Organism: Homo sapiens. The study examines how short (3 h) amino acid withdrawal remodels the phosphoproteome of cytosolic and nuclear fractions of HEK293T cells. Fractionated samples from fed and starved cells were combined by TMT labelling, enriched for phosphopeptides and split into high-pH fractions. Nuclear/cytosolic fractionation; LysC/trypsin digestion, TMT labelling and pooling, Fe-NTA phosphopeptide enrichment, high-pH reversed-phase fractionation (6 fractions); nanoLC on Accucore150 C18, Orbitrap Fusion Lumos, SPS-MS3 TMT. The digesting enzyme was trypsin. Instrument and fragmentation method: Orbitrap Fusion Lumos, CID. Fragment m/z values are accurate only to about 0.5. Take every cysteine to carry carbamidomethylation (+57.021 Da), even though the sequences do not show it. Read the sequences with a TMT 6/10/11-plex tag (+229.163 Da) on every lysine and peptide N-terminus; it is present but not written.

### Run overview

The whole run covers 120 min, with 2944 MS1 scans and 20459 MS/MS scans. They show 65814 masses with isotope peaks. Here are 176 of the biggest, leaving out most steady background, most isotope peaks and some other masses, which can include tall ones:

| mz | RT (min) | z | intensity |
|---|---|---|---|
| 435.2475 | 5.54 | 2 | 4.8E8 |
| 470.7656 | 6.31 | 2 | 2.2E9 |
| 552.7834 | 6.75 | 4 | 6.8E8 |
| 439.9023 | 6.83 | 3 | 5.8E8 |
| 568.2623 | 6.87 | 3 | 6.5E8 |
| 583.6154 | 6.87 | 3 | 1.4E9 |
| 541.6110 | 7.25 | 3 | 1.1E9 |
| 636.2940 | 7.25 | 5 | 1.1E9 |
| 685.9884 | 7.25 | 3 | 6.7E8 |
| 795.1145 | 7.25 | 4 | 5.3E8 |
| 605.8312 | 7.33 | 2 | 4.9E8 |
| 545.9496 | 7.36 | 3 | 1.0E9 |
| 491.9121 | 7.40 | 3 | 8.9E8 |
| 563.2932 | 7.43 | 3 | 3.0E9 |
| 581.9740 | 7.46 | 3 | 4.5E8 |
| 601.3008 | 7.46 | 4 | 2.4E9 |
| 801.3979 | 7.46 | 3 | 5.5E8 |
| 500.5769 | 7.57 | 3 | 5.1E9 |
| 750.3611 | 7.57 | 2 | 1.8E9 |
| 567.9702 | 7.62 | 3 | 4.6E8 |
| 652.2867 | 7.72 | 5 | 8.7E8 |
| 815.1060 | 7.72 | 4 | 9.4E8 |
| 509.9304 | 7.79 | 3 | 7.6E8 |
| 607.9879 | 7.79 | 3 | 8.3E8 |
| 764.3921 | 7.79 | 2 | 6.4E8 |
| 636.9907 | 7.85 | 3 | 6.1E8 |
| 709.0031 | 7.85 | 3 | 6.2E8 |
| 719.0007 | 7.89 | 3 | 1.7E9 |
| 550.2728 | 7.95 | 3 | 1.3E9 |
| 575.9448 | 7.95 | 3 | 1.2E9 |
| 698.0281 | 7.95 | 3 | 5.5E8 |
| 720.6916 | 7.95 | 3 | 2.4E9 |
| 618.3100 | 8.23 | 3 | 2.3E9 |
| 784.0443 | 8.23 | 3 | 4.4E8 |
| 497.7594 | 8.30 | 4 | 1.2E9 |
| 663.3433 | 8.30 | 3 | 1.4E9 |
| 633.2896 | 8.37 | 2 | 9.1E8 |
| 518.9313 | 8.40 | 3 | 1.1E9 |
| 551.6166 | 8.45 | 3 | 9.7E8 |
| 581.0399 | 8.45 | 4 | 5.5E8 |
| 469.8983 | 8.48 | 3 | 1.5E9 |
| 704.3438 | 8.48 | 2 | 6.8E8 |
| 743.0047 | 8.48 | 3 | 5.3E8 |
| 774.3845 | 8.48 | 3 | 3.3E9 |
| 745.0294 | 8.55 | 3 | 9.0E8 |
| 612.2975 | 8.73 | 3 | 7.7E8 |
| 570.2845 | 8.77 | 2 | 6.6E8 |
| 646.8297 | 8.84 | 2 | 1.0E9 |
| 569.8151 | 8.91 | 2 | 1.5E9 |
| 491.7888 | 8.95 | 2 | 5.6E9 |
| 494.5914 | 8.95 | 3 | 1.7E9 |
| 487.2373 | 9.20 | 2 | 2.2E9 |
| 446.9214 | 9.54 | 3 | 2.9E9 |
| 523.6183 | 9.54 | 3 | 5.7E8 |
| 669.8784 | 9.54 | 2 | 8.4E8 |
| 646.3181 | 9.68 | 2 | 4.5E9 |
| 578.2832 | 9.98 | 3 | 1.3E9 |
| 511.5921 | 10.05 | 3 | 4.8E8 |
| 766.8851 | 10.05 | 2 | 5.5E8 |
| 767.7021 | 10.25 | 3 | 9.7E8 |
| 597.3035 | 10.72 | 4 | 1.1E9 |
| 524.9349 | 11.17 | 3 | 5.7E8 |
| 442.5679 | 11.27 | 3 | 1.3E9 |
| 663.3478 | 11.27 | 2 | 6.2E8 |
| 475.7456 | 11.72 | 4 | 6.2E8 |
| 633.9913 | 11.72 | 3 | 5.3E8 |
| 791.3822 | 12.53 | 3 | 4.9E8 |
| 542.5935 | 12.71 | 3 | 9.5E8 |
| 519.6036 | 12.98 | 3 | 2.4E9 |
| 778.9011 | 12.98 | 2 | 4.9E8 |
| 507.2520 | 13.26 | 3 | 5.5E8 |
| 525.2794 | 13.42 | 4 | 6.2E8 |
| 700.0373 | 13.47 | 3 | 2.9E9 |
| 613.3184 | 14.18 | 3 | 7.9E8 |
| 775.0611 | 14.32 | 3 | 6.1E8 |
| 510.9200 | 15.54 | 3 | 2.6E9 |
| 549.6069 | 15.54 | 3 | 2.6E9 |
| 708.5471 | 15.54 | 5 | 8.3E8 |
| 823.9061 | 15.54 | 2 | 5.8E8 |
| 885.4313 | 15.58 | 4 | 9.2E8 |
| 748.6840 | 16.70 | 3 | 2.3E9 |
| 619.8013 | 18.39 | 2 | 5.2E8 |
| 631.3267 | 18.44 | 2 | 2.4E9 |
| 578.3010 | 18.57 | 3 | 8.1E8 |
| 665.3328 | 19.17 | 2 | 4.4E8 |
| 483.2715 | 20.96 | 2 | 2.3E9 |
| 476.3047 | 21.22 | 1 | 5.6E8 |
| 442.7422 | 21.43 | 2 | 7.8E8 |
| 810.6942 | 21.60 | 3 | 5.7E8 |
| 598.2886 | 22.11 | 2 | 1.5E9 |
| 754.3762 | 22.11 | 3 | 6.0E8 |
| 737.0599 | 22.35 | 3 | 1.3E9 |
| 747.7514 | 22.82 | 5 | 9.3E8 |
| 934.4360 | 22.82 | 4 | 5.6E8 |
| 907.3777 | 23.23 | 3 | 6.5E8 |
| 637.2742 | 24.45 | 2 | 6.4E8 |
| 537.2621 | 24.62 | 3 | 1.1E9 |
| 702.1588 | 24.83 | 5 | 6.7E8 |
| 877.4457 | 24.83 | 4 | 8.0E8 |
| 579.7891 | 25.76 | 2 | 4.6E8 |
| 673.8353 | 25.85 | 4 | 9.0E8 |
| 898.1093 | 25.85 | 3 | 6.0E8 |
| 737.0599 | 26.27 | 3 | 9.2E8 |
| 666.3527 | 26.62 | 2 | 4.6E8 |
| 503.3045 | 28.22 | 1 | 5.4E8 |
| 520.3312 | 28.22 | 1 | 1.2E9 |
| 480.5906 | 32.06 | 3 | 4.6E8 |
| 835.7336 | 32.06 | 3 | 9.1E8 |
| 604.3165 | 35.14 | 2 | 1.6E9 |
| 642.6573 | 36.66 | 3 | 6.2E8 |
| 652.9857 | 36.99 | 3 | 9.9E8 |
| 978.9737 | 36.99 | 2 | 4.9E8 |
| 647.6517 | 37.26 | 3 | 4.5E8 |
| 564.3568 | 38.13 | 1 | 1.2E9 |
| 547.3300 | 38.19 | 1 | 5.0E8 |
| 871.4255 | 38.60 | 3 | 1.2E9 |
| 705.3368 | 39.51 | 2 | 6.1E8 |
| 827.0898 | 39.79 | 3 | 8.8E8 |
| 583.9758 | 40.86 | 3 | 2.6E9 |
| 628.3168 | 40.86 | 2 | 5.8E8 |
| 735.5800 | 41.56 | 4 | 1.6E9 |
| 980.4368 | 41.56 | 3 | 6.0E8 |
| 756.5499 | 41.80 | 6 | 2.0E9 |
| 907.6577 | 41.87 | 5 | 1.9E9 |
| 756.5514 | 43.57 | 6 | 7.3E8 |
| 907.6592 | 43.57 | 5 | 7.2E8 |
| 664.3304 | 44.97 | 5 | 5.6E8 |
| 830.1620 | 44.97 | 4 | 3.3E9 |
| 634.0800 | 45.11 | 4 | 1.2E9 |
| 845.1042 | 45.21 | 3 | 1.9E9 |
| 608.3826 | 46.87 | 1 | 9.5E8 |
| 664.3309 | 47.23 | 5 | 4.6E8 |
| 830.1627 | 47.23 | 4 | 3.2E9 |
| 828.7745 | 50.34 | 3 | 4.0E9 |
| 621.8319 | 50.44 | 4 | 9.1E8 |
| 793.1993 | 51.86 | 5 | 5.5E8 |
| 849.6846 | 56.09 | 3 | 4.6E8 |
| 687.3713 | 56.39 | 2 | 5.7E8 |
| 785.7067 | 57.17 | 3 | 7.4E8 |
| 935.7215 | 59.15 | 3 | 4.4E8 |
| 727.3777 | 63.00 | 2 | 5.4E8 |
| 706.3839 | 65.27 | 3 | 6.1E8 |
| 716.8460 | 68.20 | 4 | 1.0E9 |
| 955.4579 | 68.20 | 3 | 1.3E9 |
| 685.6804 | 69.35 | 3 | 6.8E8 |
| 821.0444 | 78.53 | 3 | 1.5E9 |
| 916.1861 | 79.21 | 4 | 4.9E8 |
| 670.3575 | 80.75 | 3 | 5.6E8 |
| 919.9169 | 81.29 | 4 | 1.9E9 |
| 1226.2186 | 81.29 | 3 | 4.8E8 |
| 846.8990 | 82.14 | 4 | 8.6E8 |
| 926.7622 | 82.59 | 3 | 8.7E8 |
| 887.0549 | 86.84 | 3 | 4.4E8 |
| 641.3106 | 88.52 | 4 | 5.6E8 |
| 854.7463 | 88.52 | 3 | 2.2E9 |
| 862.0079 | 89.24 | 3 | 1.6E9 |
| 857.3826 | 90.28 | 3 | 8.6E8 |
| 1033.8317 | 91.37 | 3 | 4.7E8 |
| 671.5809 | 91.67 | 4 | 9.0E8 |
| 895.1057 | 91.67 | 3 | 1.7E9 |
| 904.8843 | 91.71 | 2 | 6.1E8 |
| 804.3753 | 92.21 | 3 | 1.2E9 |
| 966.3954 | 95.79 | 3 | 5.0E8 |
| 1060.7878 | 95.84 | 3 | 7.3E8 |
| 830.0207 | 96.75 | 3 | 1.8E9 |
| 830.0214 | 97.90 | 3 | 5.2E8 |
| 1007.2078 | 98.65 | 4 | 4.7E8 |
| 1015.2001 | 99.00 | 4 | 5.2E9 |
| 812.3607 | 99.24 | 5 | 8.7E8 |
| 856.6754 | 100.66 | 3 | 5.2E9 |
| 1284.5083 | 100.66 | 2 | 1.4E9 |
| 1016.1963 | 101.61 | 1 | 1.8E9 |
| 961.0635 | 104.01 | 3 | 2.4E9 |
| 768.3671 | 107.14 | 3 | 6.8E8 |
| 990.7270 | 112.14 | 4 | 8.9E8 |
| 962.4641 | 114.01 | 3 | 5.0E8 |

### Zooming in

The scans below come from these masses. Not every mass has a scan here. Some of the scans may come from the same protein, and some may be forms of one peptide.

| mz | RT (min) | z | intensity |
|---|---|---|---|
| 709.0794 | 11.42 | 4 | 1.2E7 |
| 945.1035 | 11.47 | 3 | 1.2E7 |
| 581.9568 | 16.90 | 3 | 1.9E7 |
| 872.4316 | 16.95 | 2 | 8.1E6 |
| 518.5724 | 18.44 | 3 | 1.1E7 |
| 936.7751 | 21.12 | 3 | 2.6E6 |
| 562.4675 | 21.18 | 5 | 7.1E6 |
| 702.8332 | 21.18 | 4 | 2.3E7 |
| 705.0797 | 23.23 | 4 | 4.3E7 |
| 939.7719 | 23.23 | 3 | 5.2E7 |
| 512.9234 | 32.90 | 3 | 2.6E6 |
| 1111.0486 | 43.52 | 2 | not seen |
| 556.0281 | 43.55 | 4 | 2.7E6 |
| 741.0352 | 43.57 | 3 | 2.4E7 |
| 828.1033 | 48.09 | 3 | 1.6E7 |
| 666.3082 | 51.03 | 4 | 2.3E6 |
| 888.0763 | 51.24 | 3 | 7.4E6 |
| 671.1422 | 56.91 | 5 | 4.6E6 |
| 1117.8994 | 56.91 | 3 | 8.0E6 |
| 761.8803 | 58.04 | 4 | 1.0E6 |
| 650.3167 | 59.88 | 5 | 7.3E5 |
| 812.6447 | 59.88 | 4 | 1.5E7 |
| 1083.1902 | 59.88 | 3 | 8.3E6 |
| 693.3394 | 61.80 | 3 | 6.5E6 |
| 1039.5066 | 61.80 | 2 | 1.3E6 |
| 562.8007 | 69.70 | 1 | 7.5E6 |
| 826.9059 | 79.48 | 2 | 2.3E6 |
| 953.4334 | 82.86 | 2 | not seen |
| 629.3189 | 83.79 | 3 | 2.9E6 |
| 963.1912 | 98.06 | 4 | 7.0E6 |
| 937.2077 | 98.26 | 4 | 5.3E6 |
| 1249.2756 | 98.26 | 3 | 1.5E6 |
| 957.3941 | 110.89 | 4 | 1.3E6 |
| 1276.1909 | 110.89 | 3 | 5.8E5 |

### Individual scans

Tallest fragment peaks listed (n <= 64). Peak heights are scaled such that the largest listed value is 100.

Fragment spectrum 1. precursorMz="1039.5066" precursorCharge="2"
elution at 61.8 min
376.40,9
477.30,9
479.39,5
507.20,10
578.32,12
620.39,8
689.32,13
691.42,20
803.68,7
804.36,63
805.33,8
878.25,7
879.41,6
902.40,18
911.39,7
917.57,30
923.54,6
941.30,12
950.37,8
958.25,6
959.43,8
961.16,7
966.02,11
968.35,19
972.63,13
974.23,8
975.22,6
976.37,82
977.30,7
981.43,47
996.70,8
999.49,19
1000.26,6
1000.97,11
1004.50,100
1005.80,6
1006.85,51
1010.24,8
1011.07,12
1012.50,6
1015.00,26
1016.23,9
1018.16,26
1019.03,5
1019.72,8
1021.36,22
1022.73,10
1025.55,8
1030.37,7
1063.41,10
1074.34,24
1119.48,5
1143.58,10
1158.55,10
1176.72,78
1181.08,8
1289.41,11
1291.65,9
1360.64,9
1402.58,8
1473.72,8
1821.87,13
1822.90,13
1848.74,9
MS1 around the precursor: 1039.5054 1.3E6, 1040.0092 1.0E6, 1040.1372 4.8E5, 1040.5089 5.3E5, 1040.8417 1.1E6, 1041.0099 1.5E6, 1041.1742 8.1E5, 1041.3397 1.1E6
Fragment assignments:
376.40 → y(1)+ +K
477.30 → y(2)+ +T
578.32 → y(3)+ +T
691.42 → y(4)+ +L
917.57 → y(6)+ +PE
1004.50 → y(7)+ +S
1119.48 → y(8)+ +D
1176.72 → y(9)+ +G
1291.65 → y(10)+ +D
507.20 → b(3)+ +GGY
620.39 → b(4)+ +L
902.40 → b(6)+ +S(ph)D
959.43 → b(7)+ +G
1074.34 → b(8)+ +D
1158.55 → y(9)-H2O+
1360.64 → y(11)-H3PO4+
1473.72 → y(12)-H3PO4+
689.32 → b(5)-H3PO4+
804.36 → b(6)-H3PO4+
941.30 → b(7)-H2O+
976.37 → b(8)-H3PO4+
1063.41 → b(9)-H3PO4+
1143.58 → b(9)-H2O+
1289.41 → b(11)-H3PO4+
1402.58 → b(12)-H3PO4+
479.39 → a(3)+
1030.37 → p-H2O++
805.33 → b(6)-H3PO4+ M+1
977.30 → b(8)-H3PO4+ M+1
Suggested sequence: GGYLS(ph)DGDSPELTTK
Match probability: 0.99

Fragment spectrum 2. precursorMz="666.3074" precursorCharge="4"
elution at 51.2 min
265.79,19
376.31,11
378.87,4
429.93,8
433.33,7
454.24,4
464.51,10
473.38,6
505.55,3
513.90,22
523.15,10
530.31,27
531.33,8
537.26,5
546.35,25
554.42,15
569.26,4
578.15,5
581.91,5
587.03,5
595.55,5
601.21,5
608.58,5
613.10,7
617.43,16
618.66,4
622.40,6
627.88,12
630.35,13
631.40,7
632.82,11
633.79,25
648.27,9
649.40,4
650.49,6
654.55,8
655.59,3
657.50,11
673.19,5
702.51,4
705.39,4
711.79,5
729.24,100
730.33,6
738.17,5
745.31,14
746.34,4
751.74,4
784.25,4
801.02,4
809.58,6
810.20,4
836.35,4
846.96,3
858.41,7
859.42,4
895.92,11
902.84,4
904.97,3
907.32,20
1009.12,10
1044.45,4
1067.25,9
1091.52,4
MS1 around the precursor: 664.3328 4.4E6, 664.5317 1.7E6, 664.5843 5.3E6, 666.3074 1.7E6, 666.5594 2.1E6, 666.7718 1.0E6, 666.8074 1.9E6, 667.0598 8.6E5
Fragment assignments:
376.31 → y(1)+ +K
433.33 → y(2)+ +G
530.31 → y(3)+ +P
265.79 → y(3)++
554.42 → y(8)++
902.84 → y(14)++
617.43 → b(4)+
745.31 → b(5)+ +Q
858.41 → b(6)+ +I
1044.45 → b(8)+ +SV
630.35 → b(10)++ +QS
1067.25 → b(17)++
729.24 → b(12)-H3PO4++
904.97 → b(15)-H3PO4++
531.33 → y(3)+ M+1
746.34 → b(5)+ M+1
Suggested sequence: MQAGQISVQSS(ph)EPSS(ph)PEPGK
Match probability: 0.60
Also possible: MQAGQISVQS(ph)SEPSS(ph)PEPGK [0.15]; MQAGQISVQSS(ph)EPS(ph)SPEPGK [0.10]

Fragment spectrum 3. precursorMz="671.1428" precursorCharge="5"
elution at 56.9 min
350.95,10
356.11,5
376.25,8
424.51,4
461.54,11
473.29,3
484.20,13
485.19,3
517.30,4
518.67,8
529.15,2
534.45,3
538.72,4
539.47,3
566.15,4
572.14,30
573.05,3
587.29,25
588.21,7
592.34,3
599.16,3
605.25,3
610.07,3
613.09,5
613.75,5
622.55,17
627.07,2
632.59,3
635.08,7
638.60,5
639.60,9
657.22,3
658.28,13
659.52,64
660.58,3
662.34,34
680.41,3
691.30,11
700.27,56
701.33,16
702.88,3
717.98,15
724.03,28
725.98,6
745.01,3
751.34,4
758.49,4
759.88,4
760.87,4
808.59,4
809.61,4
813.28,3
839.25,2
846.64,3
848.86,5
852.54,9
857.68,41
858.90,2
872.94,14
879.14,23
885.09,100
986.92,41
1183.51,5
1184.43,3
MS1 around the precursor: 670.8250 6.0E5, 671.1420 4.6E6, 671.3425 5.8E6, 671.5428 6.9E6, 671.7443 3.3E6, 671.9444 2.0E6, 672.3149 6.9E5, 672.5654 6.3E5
Fragment assignments:
376.25 → y(1)+ +K
857.68 → y(11)++
986.92 → y(14)++ +AST
724.03 → y(16)+++ +PV
885.09 → y(20)+++
473.29 → b(3)+ +AGD
587.29 → b(4)+ +N
700.27 → b(5)+ +I
350.95 → b(5)++
1183.51 → b(9)+
725.98 → b(12)++ +PVA
808.59 → y(11)-H3PO4++
658.28 → y(7)++ or y(14)+++
691.30 → y(16)-H3PO4+++ or y(15)+++
879.14 → y(20)-H2O+++ or y(20)-NH3+++
588.21 → b(4)+ M+1
701.33 → b(5)+ M+1
1184.43 → b(9)+ M+1
Suggested sequence: AGDNIPEEQPVASTPTTVS(ph)DGENKK
Match probability: 0.80
Also possible: AGDNIPEEQPVASTPTT(ph)VSDGENKK [0.10]

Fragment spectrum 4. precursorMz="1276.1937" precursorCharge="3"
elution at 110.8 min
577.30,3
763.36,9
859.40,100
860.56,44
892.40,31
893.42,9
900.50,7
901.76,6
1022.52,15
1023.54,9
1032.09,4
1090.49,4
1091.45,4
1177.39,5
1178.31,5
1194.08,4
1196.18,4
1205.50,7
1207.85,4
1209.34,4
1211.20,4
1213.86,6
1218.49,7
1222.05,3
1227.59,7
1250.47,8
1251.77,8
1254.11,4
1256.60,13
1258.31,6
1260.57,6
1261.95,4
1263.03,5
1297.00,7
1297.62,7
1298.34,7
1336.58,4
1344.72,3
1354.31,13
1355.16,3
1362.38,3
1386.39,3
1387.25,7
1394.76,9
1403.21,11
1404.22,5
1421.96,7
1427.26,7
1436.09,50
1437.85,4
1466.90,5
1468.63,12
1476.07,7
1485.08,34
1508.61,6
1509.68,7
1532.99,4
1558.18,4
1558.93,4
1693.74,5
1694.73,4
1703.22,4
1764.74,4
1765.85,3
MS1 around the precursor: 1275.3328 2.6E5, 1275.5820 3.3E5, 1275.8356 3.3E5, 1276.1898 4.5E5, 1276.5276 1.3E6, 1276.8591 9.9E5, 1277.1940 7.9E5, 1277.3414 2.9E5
Fragment assignments:
859.40 → y(7)+
1022.52 → y(8)+ +Y
1032.09 → y(16)++
577.30 → b(3)+ +EAF
763.36 → b(4)+ +W
892.40 → b(5)+ +E
1090.49 → b(7)+ +PT
1508.61 → b(11)+
1693.74 → b(14)+ +GGA
1764.74 → b(15)+ +A
1403.21 → b(23)++
1297.62 → b(22)-H3PO4++
1354.31 → b(23)-H3PO4++
860.56 → y(7)+ M+1
893.42 → b(5)+ M+1
1023.54 → y(8)+ M+1
1509.68 → b(11)+ M+1
1694.73 → b(14)+ M+1
1765.85 → b(15)+ M+1
Suggested sequence: EAFWEPTSSDEGGAAS(ph)DDS(ph)M(ox)TDLYPPELFTR
Match probability: 0.40
Also possible: EAFWEPTSSDEGGAAS(ph)DDSM(ox)T(ph)DLYPPELFTR [0.20]; EAFWEPTSSDEGGAASDDS(ph)M(ox)T(ph)DLYPPELFTR [0.15]

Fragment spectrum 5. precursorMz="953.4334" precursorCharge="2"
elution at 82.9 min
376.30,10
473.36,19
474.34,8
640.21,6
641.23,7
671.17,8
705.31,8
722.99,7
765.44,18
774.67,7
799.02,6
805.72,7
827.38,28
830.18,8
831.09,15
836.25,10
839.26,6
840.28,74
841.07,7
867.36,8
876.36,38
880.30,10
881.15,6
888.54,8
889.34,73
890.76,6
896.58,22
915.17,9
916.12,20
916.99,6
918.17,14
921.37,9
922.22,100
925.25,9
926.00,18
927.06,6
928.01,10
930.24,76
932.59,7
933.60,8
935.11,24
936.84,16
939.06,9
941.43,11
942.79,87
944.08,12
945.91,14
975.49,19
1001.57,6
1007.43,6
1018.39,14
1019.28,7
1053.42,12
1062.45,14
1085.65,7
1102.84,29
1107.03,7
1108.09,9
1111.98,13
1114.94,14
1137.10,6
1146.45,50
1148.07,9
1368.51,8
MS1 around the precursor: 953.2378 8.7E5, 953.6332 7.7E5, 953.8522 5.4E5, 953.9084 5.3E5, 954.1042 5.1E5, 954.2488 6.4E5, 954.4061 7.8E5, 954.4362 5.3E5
Fragment assignments:
376.30 → y(1)+ +K
671.17 → y(4)+ +AS(ph)G
930.24 → y(7)+ +MAG
473.36 → y(8)-H3PO4++
765.44 → b(5)-H3PO4+
Suggested sequence: MYS(ph)TALMAGAS(ph)GK
Match probability: 0.40
Also possible: MYST(ph)ALMAGAS(ph)GK [0.20]

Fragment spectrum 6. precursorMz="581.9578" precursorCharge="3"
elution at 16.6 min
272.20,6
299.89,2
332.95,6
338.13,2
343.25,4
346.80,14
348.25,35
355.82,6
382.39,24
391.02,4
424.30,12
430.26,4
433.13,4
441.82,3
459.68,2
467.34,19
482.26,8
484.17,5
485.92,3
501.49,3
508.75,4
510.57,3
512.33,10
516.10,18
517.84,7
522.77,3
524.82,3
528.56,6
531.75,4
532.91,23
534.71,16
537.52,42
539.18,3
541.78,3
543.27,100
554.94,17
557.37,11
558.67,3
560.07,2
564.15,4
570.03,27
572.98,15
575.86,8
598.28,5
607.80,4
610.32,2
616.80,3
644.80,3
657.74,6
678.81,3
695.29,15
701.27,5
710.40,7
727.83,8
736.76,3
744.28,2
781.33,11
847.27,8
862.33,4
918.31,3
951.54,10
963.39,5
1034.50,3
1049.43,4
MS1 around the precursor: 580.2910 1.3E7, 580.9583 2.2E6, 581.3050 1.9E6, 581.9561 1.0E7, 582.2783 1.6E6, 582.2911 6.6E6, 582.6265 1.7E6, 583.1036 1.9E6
Fragment assignments:
272.20 → y(2)+ +PR
343.25 → y(3)+ +A
430.26 → y(4)+ +S
598.28 → y(6)+ +PA
695.29 → y(7)+ +P
348.25 → y(7)++
862.33 → y(8)+ +S(ph)
963.39 → y(9)+ +T
482.26 → y(9)++
1034.50 → y(10)+ +A
517.84 → y(10)++
616.80 → y(12)++ +PT
512.33 → b(3)+ +APN
710.40 → b(5)+ +PT
781.33 → b(6)+ +A
1049.43 → b(8)+ +TS(ph)
951.54 → b(8)-H3PO4+
516.10 → b(8)-H2O++
Suggested sequence: APNPTATS(ph)PPASAPR
Match probability: 0.95

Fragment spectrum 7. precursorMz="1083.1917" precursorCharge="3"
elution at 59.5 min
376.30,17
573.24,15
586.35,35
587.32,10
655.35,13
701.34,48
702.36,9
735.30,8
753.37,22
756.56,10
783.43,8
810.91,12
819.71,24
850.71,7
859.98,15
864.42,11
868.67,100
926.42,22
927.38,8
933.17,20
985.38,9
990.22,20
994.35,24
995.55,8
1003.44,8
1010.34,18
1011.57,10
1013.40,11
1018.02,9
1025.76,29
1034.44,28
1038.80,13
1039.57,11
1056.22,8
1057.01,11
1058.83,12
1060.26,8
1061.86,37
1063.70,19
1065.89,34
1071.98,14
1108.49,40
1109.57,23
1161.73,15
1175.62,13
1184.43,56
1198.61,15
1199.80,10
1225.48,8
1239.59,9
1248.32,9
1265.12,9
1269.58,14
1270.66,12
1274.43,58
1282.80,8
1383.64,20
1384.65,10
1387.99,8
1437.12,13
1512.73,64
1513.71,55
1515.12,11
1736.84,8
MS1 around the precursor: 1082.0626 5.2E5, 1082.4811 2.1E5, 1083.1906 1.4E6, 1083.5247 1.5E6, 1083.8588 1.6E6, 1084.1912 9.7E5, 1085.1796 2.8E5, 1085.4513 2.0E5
Fragment assignments:
376.30 → y(1)+ +K
586.35 → y(3)+ +PL
753.37 → y(4)+ +S(ph)
1108.49 → y(7)+ +NLQ
868.67 → y(13)++
933.17 → y(14)++ +E
990.22 → y(15)++ +N
1025.76 → y(16)++ +A
1161.73 → y(19)++ +SAN
1274.43 → y(21)++ +PQ
573.24 → b(3)+ +NND
701.34 → b(4)+ +Q
926.42 → b(6)+ +PQ
1013.40 → b(7)+ +S
1198.61 → b(9)+ +AN
1269.58 → b(10)+ +A
1383.64 → b(11)+ +N
1512.73 → b(12)+ +E
1184.43 → b(20)++
1248.32 → b(21)++ +Q
1437.12 → b(24)++ +S(ph)PL
735.30 → y(4)-H2O+
783.43 → y(5)-H3PO4+
864.42 → y(5)-NH3+
810.91 → y(12)-H2O++
1265.12 → y(21)-H2O++
1282.80 → b(22)-H3PO4++
1387.99 → b(24)-H3PO4++
655.35 → y(4)-H3PO4+ or y(9)++
819.71 → y(13)-H3PO4++ or y(12)++
587.32 → y(3)+ M+1
702.36 → b(4)+ M+1
927.38 → b(6)+ M+1
1109.57 → y(7)+ M+1
1199.80 → b(9)+ M+1
1270.66 → b(10)+ M+1
1384.65 → b(11)+ M+1
1513.71 → b(12)+ M+1
Suggested sequence: NNDQPQSANANEPQDSTVNLQS(ph)PLK
Match probability: 0.99

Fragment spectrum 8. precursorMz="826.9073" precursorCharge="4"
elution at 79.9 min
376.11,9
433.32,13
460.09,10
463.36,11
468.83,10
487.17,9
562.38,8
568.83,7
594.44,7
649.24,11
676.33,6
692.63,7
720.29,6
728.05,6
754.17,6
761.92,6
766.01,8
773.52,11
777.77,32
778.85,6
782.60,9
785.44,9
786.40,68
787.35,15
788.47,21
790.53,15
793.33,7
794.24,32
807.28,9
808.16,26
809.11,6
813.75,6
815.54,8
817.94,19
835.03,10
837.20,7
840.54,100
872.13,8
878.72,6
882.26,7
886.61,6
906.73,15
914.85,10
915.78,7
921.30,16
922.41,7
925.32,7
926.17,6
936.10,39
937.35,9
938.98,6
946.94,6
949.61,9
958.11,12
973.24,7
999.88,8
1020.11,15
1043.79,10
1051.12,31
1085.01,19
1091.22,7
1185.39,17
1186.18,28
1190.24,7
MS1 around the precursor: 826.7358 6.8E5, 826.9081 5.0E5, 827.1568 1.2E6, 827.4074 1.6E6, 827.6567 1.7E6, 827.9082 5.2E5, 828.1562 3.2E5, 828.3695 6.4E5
Fragment assignments:
376.11 → y(1)+ +K
433.32 → y(2)+ +G
562.38 → y(3)+ +E
649.24 → y(4)+ +S
568.83 → y(8)++
786.40 → b(6)+
1190.24 → b(20)++
886.61 → y(14)-H3PO4++
1085.01 → b(18)++ or b(19)-H3PO4++
787.35 → b(6)+ M+1
Suggested sequence: TGDLGIPPNPEDRSPS(ph)PEPIYNSEGK
Match probability: 0.55
Also possible: TGDLGIPPNPEDRS(ph)PSPEPIYNSEGK [0.35]

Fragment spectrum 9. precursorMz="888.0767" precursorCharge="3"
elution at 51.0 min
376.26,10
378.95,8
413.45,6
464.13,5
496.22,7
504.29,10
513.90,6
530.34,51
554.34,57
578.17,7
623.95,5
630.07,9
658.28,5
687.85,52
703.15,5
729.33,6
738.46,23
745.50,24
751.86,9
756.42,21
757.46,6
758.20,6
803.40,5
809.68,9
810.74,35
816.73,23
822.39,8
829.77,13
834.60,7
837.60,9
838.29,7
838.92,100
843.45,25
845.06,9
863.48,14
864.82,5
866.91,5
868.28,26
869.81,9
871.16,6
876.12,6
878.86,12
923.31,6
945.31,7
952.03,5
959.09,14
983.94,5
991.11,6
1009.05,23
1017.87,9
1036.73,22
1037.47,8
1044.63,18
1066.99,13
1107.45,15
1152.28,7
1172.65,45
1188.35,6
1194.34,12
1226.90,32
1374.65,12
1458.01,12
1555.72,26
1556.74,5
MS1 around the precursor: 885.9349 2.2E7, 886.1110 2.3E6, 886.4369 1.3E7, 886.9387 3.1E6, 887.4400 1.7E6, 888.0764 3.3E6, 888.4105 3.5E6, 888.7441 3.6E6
Fragment assignments:
376.26 → y(1)+ +K
530.34 → y(3)+ +PG
756.42 → y(5)+ +PE
378.95 → y(5)++
1107.45 → y(8)+ +PSS(ph)
554.34 → y(8)++
809.68 → y(12)++
745.50 → b(5)+
1044.63 → b(8)+ +ISV
1172.65 → b(9)+ +Q
1555.72 → b(12)+ +SS(ph)E
738.46 → y(5)-H2O+
413.45 → y(6)-H3PO4++
810.74 → y(13)-H3PO4++
729.33 → b(12)-H3PO4++
1017.87 → b(17)-H3PO4++
757.46 → y(5)+ M+1
1556.74 → b(12)+ M+1
Suggested sequence: MQAGQISVQSS(ph)EPSS(ph)PEPGK
Match probability: 0.30
Also possible: MQAGQISVQS(ph)SEPSS(ph)PEPGK [0.25]; MQAGQISVQSS(ph)EPS(ph)SPEPGK [0.15]; MQAGQISVQS(ph)SEPS(ph)SPEPGK [0.15]

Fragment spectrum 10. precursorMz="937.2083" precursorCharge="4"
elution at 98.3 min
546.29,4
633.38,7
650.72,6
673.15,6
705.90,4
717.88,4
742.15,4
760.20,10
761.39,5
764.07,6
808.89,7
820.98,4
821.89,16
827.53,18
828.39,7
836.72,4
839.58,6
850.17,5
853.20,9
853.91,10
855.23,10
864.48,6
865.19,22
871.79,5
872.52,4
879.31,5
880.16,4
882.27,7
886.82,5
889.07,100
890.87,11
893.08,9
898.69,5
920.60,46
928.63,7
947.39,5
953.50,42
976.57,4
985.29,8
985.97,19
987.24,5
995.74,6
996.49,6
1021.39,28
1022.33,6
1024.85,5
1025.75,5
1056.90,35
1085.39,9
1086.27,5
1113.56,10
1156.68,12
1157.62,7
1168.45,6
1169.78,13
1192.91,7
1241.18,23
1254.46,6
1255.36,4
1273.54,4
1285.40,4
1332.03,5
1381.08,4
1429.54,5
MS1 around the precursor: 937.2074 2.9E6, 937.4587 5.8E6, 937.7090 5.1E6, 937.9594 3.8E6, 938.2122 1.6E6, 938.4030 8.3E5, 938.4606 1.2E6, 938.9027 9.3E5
Fragment assignments:
865.19 → y(15)++
985.97 → y(17)++ +LQ
1021.39 → y(18)++ +A
1056.90 → y(19)++ +A
1113.56 → y(20)++ +L
1156.68 → y(21)++ +S
827.53 → y(23)+++ +PA
953.50 → y(26)+++ +PVT(ph)
673.15 → b(4)+
760.20 → b(5)+ +S
1085.39 → b(8)+ +EPV
853.20 → b(14)++
855.23 → y(24)-H3PO4+++
1168.45 → b(9)-H3PO4+
889.07 → b(6)+ or b(15)++
920.60 → y(25)+++ or y(26)-H3PO4+++
761.39 → b(5)+ M+1
1086.27 → b(8)+ M+1
Suggested sequence: QDTVSEPVT(ph)PASLAALQSDVQPVGHDYVEEVR
Match probability: 0.85
Also possible: QDTVSEPVTPAS(ph)LAALQSDVQPVGHDYVEEVR [0.10]

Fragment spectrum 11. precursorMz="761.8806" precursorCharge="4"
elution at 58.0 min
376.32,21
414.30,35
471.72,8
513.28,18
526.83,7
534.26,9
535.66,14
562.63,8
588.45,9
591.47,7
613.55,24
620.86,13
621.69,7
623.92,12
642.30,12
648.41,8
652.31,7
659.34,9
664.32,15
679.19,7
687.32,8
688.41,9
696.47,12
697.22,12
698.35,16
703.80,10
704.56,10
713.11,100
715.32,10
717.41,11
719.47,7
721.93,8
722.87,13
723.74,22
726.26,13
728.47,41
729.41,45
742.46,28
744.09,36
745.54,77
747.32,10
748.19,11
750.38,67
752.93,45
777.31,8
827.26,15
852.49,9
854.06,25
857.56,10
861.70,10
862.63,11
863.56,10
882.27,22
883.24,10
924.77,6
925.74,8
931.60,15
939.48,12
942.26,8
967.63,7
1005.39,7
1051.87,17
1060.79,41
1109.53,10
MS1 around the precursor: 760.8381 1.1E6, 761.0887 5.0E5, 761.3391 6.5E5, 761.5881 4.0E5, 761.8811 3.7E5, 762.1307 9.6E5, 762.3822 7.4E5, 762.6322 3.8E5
Fragment assignments:
376.32 → y(1)+ +K
513.28 → y(2)+ +H
642.30 → y(3)+ +E
827.26 → y(5)+ +GQ
414.30 → y(5)++
942.26 → y(6)+ +D
471.72 → y(6)++
620.86 → y(10)++
534.26 → b(8)++
613.55 → b(10)++ +GT
745.54 → b(12)++ +PS(ph)
931.60 → b(16)++
1051.87 → b(19)++ +LGA
1109.53 → b(20)++ +D
696.47 → b(12)-H3PO4++
854.06 → b(15)-H3PO4++
967.63 → b(18)-H3PO4++
1060.79 → b(20)-H3PO4++
861.70 → y(14)++ or y(15)-H3PO4++
Suggested sequence: GIREPVSVGTPS(ph)EGEGLGADGQEHK
Match probability: 0.85
Also possible: GIREPVSVGT(ph)PSEGEGLGADGQEHK [0.15]

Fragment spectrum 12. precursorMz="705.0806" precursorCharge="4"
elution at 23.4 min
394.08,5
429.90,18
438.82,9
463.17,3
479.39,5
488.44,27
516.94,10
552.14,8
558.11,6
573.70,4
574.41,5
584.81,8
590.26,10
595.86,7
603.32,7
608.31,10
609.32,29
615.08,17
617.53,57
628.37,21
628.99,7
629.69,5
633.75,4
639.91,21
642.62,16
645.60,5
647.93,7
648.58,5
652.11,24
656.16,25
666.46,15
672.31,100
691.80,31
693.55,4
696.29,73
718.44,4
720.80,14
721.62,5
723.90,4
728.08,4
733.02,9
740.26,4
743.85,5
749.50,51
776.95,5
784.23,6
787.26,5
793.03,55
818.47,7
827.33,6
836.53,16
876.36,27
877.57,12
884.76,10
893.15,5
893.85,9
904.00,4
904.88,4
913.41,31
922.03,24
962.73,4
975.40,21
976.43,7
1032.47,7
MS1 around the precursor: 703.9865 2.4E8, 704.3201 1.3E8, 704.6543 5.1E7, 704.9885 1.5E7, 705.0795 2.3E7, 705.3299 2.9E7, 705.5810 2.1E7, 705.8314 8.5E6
Fragment assignments:
584.81 → y(7)++
720.80 → y(10)++ +SGQ
749.50 → y(11)++ +G
793.03 → y(12)++ +S
836.53 → y(13)++ +S
893.85 → y(14)++ +N
922.03 → y(15)++ +G
615.08 → y(15)+++
718.44 → b(4)+
876.36 → b(6)+ +SA
975.40 → b(7)+ +V
488.44 → b(7)++
1032.47 → b(8)+ +G
516.94 → b(8)++
617.53 → b(10)++ +NS
733.02 → b(13)++ +SGS
628.37 → y(9)-H3PO4++
652.11 → b(11)-H2O++
976.43 → b(7)+ M+1
Suggested sequence: EVMESAVGNSSGSGQNEES(ph)PRK
Match probability: 0.98

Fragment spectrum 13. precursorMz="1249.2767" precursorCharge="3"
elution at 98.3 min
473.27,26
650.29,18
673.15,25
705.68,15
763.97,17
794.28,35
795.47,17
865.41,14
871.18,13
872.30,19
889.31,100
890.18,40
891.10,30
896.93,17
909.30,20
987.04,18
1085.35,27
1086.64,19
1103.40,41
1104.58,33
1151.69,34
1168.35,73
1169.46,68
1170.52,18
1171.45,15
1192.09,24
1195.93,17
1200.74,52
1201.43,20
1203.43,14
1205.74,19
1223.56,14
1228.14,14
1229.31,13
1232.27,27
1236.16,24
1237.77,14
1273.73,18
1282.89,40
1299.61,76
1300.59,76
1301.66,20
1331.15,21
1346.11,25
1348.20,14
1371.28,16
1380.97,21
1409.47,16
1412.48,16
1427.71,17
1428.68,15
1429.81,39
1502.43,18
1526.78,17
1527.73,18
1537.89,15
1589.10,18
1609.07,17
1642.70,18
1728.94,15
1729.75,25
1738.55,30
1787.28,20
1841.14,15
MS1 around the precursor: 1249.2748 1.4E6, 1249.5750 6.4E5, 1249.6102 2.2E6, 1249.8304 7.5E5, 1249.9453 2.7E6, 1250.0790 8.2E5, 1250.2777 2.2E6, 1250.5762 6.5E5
Fragment assignments:
794.28 → y(6)+
909.30 → y(7)+ +D
1103.40 → y(9)+ +GH
1299.61 → y(11)+ +PV
650.29 → y(11)++
1526.78 → y(13)+ +VQ
763.97 → y(13)++
1192.09 → y(22)++
1331.15 → y(24)++ +T(ph)P
1380.97 → y(25)++ +V
473.27 → b(2)+ +QD
673.15 → b(4)+ +TV
889.31 → b(6)+ +SE
872.30 → b(6)-NH3+
1168.35 → b(9)-H3PO4+
896.93 → b(16)-H3PO4++
1223.56 → b(22)-H3PO4++
1085.35 → b(8)+ or y(9)-H2O+
1427.71 → y(12)+ or b(26)-H3PO4++
795.47 → y(6)+ M+1
890.18 → b(6)+ M+1
1104.58 → y(9)+ M+1
1169.46 → b(9)-H3PO4+ M+1
1300.59 → y(11)+ M+1
1527.73 → y(13)+ M+1
Suggested sequence: QDTVSEPVT(ph)PASLAALQSDVQPVGHDYVEEVR
Match probability: 0.35
Also possible: QDTVSEPVTPAS(ph)LAALQSDVQPVGHDYVEEVR [0.35]; QDTVSEPVTPASLAALQS(ph)DVQPVGHDYVEEVR [0.20]

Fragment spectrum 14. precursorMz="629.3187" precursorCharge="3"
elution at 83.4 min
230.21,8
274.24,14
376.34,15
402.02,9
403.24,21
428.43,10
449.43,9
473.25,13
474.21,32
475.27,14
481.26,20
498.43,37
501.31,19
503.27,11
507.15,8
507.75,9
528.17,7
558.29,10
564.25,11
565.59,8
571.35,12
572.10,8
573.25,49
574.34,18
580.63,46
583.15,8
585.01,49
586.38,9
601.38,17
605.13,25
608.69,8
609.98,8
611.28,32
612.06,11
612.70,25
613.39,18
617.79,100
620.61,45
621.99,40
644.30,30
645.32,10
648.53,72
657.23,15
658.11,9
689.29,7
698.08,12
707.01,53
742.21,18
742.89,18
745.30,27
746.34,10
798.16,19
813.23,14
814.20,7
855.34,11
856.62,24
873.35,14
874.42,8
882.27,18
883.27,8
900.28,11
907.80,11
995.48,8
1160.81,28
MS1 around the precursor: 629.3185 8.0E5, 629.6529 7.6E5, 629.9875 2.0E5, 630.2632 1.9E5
Fragment assignments:
274.24 → y(2)+ +VR
403.24 → y(3)+ +E
474.21 → y(4)+ +A
573.25 → y(5)+ +V
644.30 → y(6)+ +A
745.30 → y(7)+ +T
873.35 → y(8)+ +Q
813.23 → b(5)+
900.28 → b(6)+ +S
507.15 → b(7)++ +L
571.35 → b(8)++ +Q
621.99 → b(9)++ +T
657.23 → b(10)++ +A
707.01 → b(11)++ +V
742.21 → b(12)++ +A
856.62 → b(14)++ +EV
528.17 → y(10)-H2O++
473.25 → b(3)-H3PO4+
882.27 → b(6)-H2O+
995.48 → b(7)-H2O+
498.43 → b(7)-H2O++
612.70 → b(9)-H2O++
608.69 → b(10)-H3PO4++
648.53 → b(10)-H2O++
475.27 → y(4)+ M+1
574.34 → y(5)+ M+1
645.32 → y(6)+ M+1
746.34 → y(7)+ M+1
814.20 → b(5)+ M+1
874.42 → y(8)+ M+1
883.27 → b(6)-H2O+ M+1
Suggested sequence: SS(ph)SLESLQTAVAEVR
Match probability: 0.55
Also possible: S(ph)SSLESLQTAVAEVR [0.30]; SSS(ph)LESLQTAVAEVR [0.10]

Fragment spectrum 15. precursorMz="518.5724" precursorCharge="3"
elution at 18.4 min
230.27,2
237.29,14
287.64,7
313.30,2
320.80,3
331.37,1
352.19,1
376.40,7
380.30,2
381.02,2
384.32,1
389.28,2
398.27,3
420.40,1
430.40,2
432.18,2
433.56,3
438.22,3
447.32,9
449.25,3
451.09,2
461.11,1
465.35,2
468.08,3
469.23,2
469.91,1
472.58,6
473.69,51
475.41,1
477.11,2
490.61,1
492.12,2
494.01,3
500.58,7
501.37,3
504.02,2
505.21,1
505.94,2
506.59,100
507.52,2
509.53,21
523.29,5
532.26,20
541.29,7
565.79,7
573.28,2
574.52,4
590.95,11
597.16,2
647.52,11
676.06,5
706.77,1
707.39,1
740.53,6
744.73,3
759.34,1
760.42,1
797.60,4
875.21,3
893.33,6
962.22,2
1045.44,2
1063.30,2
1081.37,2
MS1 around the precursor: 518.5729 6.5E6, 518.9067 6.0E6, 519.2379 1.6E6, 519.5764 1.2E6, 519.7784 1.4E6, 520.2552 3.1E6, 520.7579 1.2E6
Fragment assignments:
376.40 → y(1)+ +K
473.69 → y(2)+ +P
237.29 → y(2)++
574.52 → y(3)+ +T
893.33 → b(5)+
447.32 → b(5)++
398.27 → b(5)-H3PO4++
438.22 → b(5)-H2O++
532.26 → b(7)-H2O++
Suggested sequence: S(ph)MS(ph)PTSTPK
Match probability: 0.95

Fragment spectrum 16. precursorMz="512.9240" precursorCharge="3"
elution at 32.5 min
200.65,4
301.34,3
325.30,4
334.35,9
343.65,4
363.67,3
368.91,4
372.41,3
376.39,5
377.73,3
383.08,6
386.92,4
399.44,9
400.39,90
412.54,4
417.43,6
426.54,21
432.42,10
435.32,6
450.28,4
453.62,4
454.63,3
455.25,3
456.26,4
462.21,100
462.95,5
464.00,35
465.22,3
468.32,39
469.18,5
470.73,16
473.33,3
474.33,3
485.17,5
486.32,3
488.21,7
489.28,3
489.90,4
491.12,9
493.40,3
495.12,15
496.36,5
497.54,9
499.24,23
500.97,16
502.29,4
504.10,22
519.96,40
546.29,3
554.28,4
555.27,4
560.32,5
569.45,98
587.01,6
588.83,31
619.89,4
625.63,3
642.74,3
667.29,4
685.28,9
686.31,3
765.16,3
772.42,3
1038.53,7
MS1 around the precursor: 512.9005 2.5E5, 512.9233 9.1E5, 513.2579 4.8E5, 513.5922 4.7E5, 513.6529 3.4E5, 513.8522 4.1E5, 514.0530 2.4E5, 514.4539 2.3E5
Fragment assignments:
400.39 → y(3)+ +PQR
499.24 → y(4)+ +V
685.28 → y(6)+ +DA
772.42 → y(7)+ +S
386.92 → y(7)++
301.34 → b(1)+ +A
485.17 → b(3)+ +PS
426.54 → b(6)++ +S(ph)LS
1038.53 → b(8)+ +DA
519.96 → b(8)++
569.45 → b(9)++ +V
554.28 → b(4)-H3PO4+
470.73 → b(8)-H3PO4++
334.35 → y(6)-H2O++ or b(5)-H3PO4++
686.31 → y(6)+ M+1
Suggested sequence: APSS(ph)LSDAVPQR
Match probability: 0.70
Also possible: APS(ph)SLSDAVPQR [0.20]; APSSLS(ph)DAVPQR [0.10]

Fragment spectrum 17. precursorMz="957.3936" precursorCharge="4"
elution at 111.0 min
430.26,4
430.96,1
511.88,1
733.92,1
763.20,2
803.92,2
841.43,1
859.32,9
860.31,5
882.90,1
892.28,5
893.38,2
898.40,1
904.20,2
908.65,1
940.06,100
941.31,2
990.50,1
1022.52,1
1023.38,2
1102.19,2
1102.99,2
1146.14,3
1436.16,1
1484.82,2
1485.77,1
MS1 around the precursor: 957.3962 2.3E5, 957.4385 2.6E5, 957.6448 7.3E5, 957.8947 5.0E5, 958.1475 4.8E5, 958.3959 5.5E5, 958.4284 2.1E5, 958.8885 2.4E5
Fragment assignments:
859.32 → y(7)+
763.20 → b(4)+
892.28 → b(5)+ +E
860.31 → y(7)+ M+1
893.38 → b(5)+ M+1
Suggested sequence: EAFWEPTSSDEGGAASDDS(ph)M(ox)T(ph)DLYPPELFTR
Match probability: 0.10
Also possible: EAFWEPTSSDEGGAAS(ph)DDS(ph)M(ox)TDLYPPELFTR [0.05]; EAFWEPTS(ph)SDEGGAAS(ph)DDSM(ox)TDLYPPELFTR [0.05]; EAFWEPTS(ph)S(ph)DEGGAASDDSM(ox)TDLYPPELFTR [0.05]

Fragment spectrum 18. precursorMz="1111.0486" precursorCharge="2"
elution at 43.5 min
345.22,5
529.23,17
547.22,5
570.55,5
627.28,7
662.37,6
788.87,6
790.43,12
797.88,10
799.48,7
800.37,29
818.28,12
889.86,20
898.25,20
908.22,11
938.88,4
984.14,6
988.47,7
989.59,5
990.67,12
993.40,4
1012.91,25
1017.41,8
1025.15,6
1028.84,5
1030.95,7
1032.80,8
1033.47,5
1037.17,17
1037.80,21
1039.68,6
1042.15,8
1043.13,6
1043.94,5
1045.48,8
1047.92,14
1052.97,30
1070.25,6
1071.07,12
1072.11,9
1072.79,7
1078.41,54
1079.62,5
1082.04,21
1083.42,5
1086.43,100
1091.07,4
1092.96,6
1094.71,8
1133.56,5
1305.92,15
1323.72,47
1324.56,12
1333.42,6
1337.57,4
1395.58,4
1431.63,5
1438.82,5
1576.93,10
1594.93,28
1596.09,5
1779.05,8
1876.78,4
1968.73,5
Fragment assignments:
790.43 → y(3)+ +GKK
990.67 → y(5)+ +AE
1323.72 → y(8)+ +GFE
662.37 → y(8)++
1438.82 → y(9)+ +D
1594.93 → y(11)+ +GV
797.88 → y(11)++
1876.78 → y(13)+ +S(ph)D
938.88 → y(13)++
345.22 → b(1)+ +D
627.28 → b(3)+ +S(ph)D
898.25 → b(6)+ +GVD
1431.63 → b(11)+
1576.93 → y(11)-H2O+
788.87 → y(11)-H2O++
1779.05 → y(13)-H3PO4+
889.86 → y(13)-H3PO4++
529.23 → b(3)-H3PO4+
800.37 → b(6)-H3PO4+
1133.56 → b(9)-H3PO4+
1333.42 → b(11)-H3PO4+
1324.56 → y(8)+ M+1
1596.09 → y(11)+ M+1
Suggested sequence: DS(ph)DGVDGFEAEGKK
Match probability: 0.90

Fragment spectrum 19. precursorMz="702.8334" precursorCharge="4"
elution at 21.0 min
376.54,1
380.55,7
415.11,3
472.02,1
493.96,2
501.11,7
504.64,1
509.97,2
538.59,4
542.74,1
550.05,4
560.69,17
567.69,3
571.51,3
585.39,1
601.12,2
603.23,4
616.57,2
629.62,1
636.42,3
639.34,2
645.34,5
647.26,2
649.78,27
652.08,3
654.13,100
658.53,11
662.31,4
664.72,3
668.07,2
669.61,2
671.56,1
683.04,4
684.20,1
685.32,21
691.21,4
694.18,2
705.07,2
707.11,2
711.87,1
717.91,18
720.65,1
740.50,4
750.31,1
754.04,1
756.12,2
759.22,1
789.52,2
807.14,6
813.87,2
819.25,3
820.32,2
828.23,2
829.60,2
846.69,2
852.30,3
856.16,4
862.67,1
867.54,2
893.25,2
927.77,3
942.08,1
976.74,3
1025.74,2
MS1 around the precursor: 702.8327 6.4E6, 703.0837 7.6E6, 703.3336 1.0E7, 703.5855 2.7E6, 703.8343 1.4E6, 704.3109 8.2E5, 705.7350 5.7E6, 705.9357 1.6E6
Fragment assignments:
560.69 → y(3)+ +PSK
756.12 → y(9)++
856.16 → y(11)++ +AE
649.78 → b(9)++
685.32 → b(10)++ +A
707.11 → y(9)-H3PO4++
807.14 → y(11)-H3PO4++
636.42 → b(10)-H3PO4++
740.50 → b(12)-H3PO4++
813.87 → b(13)-H3PO4++
717.91 → b(15)-H3PO4+++
Suggested sequence: EREDS(ph)GDAEAHAFKS(ph)PSK
Match probability: 0.90
Also possible: EREDS(ph)GDAEAHAFKSPS(ph)K [0.05]

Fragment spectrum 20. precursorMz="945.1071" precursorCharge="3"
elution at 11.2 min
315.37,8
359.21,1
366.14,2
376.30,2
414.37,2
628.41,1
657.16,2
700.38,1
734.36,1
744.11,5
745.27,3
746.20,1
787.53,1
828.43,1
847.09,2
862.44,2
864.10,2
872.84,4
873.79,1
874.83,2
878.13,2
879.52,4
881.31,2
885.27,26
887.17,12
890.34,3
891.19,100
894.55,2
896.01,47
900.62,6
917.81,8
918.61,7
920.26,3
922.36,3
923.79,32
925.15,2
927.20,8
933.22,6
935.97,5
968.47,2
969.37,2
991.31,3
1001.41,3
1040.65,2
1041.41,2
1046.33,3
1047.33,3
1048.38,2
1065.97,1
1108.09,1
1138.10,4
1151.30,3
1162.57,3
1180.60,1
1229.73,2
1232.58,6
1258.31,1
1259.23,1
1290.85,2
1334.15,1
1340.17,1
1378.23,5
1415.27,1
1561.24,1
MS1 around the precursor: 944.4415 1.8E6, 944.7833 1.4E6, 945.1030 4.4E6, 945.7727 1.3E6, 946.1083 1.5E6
Fragment assignments:
315.37 → y(3)++ +PRK
991.31 → b(7)+
1162.57 → b(9)+ +GN
890.34 → b(16)++
885.27 → y(14)-NH3++
872.84 → y(15)-H3PO4++
1001.41 → y(18)-H3PO4++
1232.58 → b(10)-NH3+
Suggested sequence: EVM(ox)ESAVGNSSGSGQNEES(ph)PRK
Match probability: 0.95

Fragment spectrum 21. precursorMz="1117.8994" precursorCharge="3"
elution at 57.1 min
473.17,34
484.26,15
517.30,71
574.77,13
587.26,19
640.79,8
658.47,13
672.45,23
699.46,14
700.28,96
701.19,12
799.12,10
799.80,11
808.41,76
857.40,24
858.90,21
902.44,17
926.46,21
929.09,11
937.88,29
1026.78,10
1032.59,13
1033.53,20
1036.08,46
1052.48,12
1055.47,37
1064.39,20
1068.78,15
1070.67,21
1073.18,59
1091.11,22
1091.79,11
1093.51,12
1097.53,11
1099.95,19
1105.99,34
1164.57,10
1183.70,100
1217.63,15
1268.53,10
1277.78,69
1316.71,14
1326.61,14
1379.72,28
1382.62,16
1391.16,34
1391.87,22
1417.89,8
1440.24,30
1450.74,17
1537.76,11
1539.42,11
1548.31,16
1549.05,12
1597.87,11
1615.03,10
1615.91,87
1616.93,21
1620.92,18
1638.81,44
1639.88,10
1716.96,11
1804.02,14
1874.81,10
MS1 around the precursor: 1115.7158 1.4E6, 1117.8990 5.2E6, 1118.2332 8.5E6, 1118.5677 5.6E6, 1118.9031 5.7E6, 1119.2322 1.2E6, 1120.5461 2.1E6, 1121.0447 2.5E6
Fragment assignments:
1033.53 → y(5)+
517.30 → y(5)++
574.77 → y(6)++ +D
857.40 → y(11)++
1326.61 → y(20)++
473.17 → b(3)+ +AGD
587.26 → b(4)+ +N
700.28 → b(5)+ +I
926.46 → b(7)+ +PE
1055.47 → b(8)+ +E
1183.70 → b(9)+ +Q
1379.72 → b(11)+ +PV
1450.74 → b(12)+ +A
1537.76 → b(13)+ +S
1638.81 → b(14)+ +T
1217.63 → y(7)-H3PO4+
1316.71 → y(8)-H3PO4+
1417.89 → y(9)-H3PO4+
1615.91 → y(11)-H3PO4+
808.41 → y(11)-H3PO4++
1716.96 → y(12)-H3PO4+
1804.02 → y(13)-H3PO4+
902.44 → y(13)-H3PO4++
1164.57 → y(18)-H3PO4++
1391.16 → y(22)-H3PO4++
1093.51 → b(19)-H2O++
672.45 → a(5)+
658.47 → y(7)++ or y(14)+++
1036.08 → y(16)-H3PO4++ or y(15)++
1277.78 → y(20)-H3PO4++ or y(19)++
701.19 → b(5)+ M+1
1639.88 → b(14)+ M+1
Suggested sequence: AGDNIPEEQPVASTPTTVS(ph)DGENKK
Match probability: 0.70
Also possible: AGDNIPEEQPVASTPT(ph)TVSDGENKK [0.15]; AGDNIPEEQPVASTPTT(ph)VSDGENKK [0.10]

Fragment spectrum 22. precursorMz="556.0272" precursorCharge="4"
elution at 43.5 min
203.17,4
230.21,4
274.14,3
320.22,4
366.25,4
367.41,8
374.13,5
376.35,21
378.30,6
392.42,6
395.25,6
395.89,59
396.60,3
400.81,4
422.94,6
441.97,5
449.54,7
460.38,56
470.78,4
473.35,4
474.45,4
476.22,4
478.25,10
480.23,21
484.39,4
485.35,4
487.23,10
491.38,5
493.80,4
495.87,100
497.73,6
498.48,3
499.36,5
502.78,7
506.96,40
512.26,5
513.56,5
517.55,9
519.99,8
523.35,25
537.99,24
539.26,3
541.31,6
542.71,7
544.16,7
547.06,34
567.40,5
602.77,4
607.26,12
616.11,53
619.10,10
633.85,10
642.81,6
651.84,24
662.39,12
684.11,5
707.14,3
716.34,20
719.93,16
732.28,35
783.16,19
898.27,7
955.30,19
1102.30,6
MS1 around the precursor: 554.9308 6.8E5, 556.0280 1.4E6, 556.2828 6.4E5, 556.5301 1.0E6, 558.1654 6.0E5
Fragment assignments:
376.35 → y(1)+ +K
395.89 → y(3)++ +GK
460.38 → y(4)++ +E
495.87 → y(5)++ +A
633.85 → y(7)++ +FE
662.39 → y(8)++ +G
719.93 → y(9)++ +D
480.23 → y(9)+++
512.26 → b(2)+ +DS(ph)
684.11 → b(4)+ +DG
783.16 → b(5)+ +V
898.27 → b(6)+ +D
955.30 → b(7)+ +G
478.25 → b(7)++
1102.30 → b(8)+ +F
616.11 → b(9)++ +E
651.84 → b(10)++ +A
716.34 → b(11)++ +E
502.78 → b(8)-H3PO4++
567.40 → b(9)-H3PO4++
607.26 → b(9)-H2O++
602.77 → b(10)-H3PO4++
Suggested sequence: DS(ph)DGVDGFEAEGKK
Match probability: 0.99

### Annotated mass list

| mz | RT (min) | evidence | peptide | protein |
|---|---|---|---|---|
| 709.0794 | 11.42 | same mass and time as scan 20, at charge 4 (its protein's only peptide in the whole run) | EVM(ox)ESAVGNSSGSGQNEES(ph)PRK | FBXO28 (rests on one peptide) |
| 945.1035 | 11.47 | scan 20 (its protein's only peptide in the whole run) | EVM(ox)ESAVGNSSGSGQNEES(ph)PRK | FBXO28 (rests on one peptide) |
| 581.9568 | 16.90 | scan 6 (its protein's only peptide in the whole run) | APNPTATS(ph)PPASAPR | CCDC71 (rests on one peptide) |
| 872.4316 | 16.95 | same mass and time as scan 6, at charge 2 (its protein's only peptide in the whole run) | APNPTATS(ph)PPASAPR | CCDC71 (rests on one peptide) |
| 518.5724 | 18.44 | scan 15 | S(ph)MS(ph)PTSTPK | PCF11 |
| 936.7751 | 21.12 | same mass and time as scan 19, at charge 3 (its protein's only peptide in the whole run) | EREDS(ph)GDAEAHAFKS(ph)PSK (site uncertain) | BRD7 (rests on one peptide) |
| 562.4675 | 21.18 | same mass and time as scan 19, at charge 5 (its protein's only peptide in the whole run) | EREDS(ph)GDAEAHAFKS(ph)PSK (site uncertain) | BRD7 (rests on one peptide) |
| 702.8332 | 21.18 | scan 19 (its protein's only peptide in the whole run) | EREDS(ph)GDAEAHAFKS(ph)PSK (site uncertain) | BRD7 (rests on one peptide) |
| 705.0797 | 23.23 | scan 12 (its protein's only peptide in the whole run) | EVMESAVGNSSGSGQNEES(ph)PRK | FBXO28 (rests on one peptide) |
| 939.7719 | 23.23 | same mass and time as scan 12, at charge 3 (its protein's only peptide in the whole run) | EVMESAVGNSSGSGQNEES(ph)PRK | FBXO28 (rests on one peptide) |
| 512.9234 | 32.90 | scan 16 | APSS(ph)LSDAVPQR (site uncertain) | SUGP2 |
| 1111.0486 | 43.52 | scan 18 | DS(ph)DGVDGFEAEGKK | ZFR |
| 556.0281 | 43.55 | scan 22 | DS(ph)DGVDGFEAEGKK | ZFR |
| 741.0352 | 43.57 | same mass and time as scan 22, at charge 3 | DS(ph)DGVDGFEAEGKK | ZFR |
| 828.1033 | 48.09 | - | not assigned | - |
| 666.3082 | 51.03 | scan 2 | MQAGQISVQSS(ph)EPSS(ph)PEPGK (site uncertain) | ZEB1 |
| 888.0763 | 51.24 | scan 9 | MQAGQISVQSS(ph)EPSS(ph)PEPGK (site uncertain) | ZEB1 |
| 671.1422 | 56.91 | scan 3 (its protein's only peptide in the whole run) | AGDNIPEEQPVASTPTTVS(ph)DGENKK (site uncertain) | TMX2 (rests on one peptide) |
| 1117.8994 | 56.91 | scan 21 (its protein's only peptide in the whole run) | AGDNIPEEQPVASTPTTVS(ph)DGENKK (site uncertain) | TMX2 (rests on one peptide) |
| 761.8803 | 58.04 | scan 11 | GIREPVSVGTPS(ph)EGEGLGADGQEHK (site uncertain) | SUGP2 |
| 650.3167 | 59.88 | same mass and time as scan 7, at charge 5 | NNDQPQSANANEPQDSTVNLQS(ph)PLK | ZEB1 |
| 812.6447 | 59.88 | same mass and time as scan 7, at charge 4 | NNDQPQSANANEPQDSTVNLQS(ph)PLK | ZEB1 |
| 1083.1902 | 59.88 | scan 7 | NNDQPQSANANEPQDSTVNLQS(ph)PLK | ZEB1 |
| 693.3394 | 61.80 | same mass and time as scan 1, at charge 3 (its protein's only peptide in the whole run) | GGYLS(ph)DGDSPELTTK | SYDE2 (rests on one peptide) |
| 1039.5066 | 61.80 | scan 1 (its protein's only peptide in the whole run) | GGYLS(ph)DGDSPELTTK | SYDE2 (rests on one peptide) |
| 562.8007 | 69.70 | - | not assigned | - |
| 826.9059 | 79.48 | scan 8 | TGDLGIPPNPEDRSPS(ph)PEPIYNSEGK (site uncertain) | SF1 (or a close relative) |
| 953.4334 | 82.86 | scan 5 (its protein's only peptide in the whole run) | MYS(ph)TALMAGAS(ph)GK (only a guess) | NXPE2, if the peptide is right (rests on one peptide) |
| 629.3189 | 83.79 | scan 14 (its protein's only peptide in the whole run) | SS(ph)SLESLQTAVAEVR (site uncertain) | PARD3B (rests on one peptide) |
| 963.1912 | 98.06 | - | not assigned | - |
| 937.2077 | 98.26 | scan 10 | QDTVSEPVT(ph)PASLAALQSDVQPVGHDYVEEVR (site uncertain) | ZFR |
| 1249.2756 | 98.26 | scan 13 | QDTVSEPVT(ph)PASLAALQSDVQPVGHDYVEEVR (site uncertain) | ZFR |
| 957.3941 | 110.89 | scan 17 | EAFWEPTSSDEGGAASDDS(ph)M(ox)T(ph)DLYPPELFTR (only a guess) | SURF2, if the peptide is right |
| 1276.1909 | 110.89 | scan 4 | EAFWEPTSSDEGGAAS(ph)DDS(ph)M(ox)TDLYPPELFTR (only a guess) | SURF2, if the peptide is right |

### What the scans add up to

- Scans 2, 7 and 9: 2 peptides of Zinc finger E-box-binding homeobox 1 (ZEB1, P37275). These scans cover residues 632-651 and 658-682 of its 1124 residues.
- Scans 10, 13, 18 and 22: 2 peptides of Zinc finger RNA-binding protein (ZFR, Q96KR1). These scans cover residues 542-573 and 1053-1066 of its 1074 residues.
- Scans 11 and 16: 2 peptides of SURP and G-patch domain-containing protein 2 (SUGP2, Q8IX01). These scans cover residues 570-581 and 1036-1060 of its 1082 residues.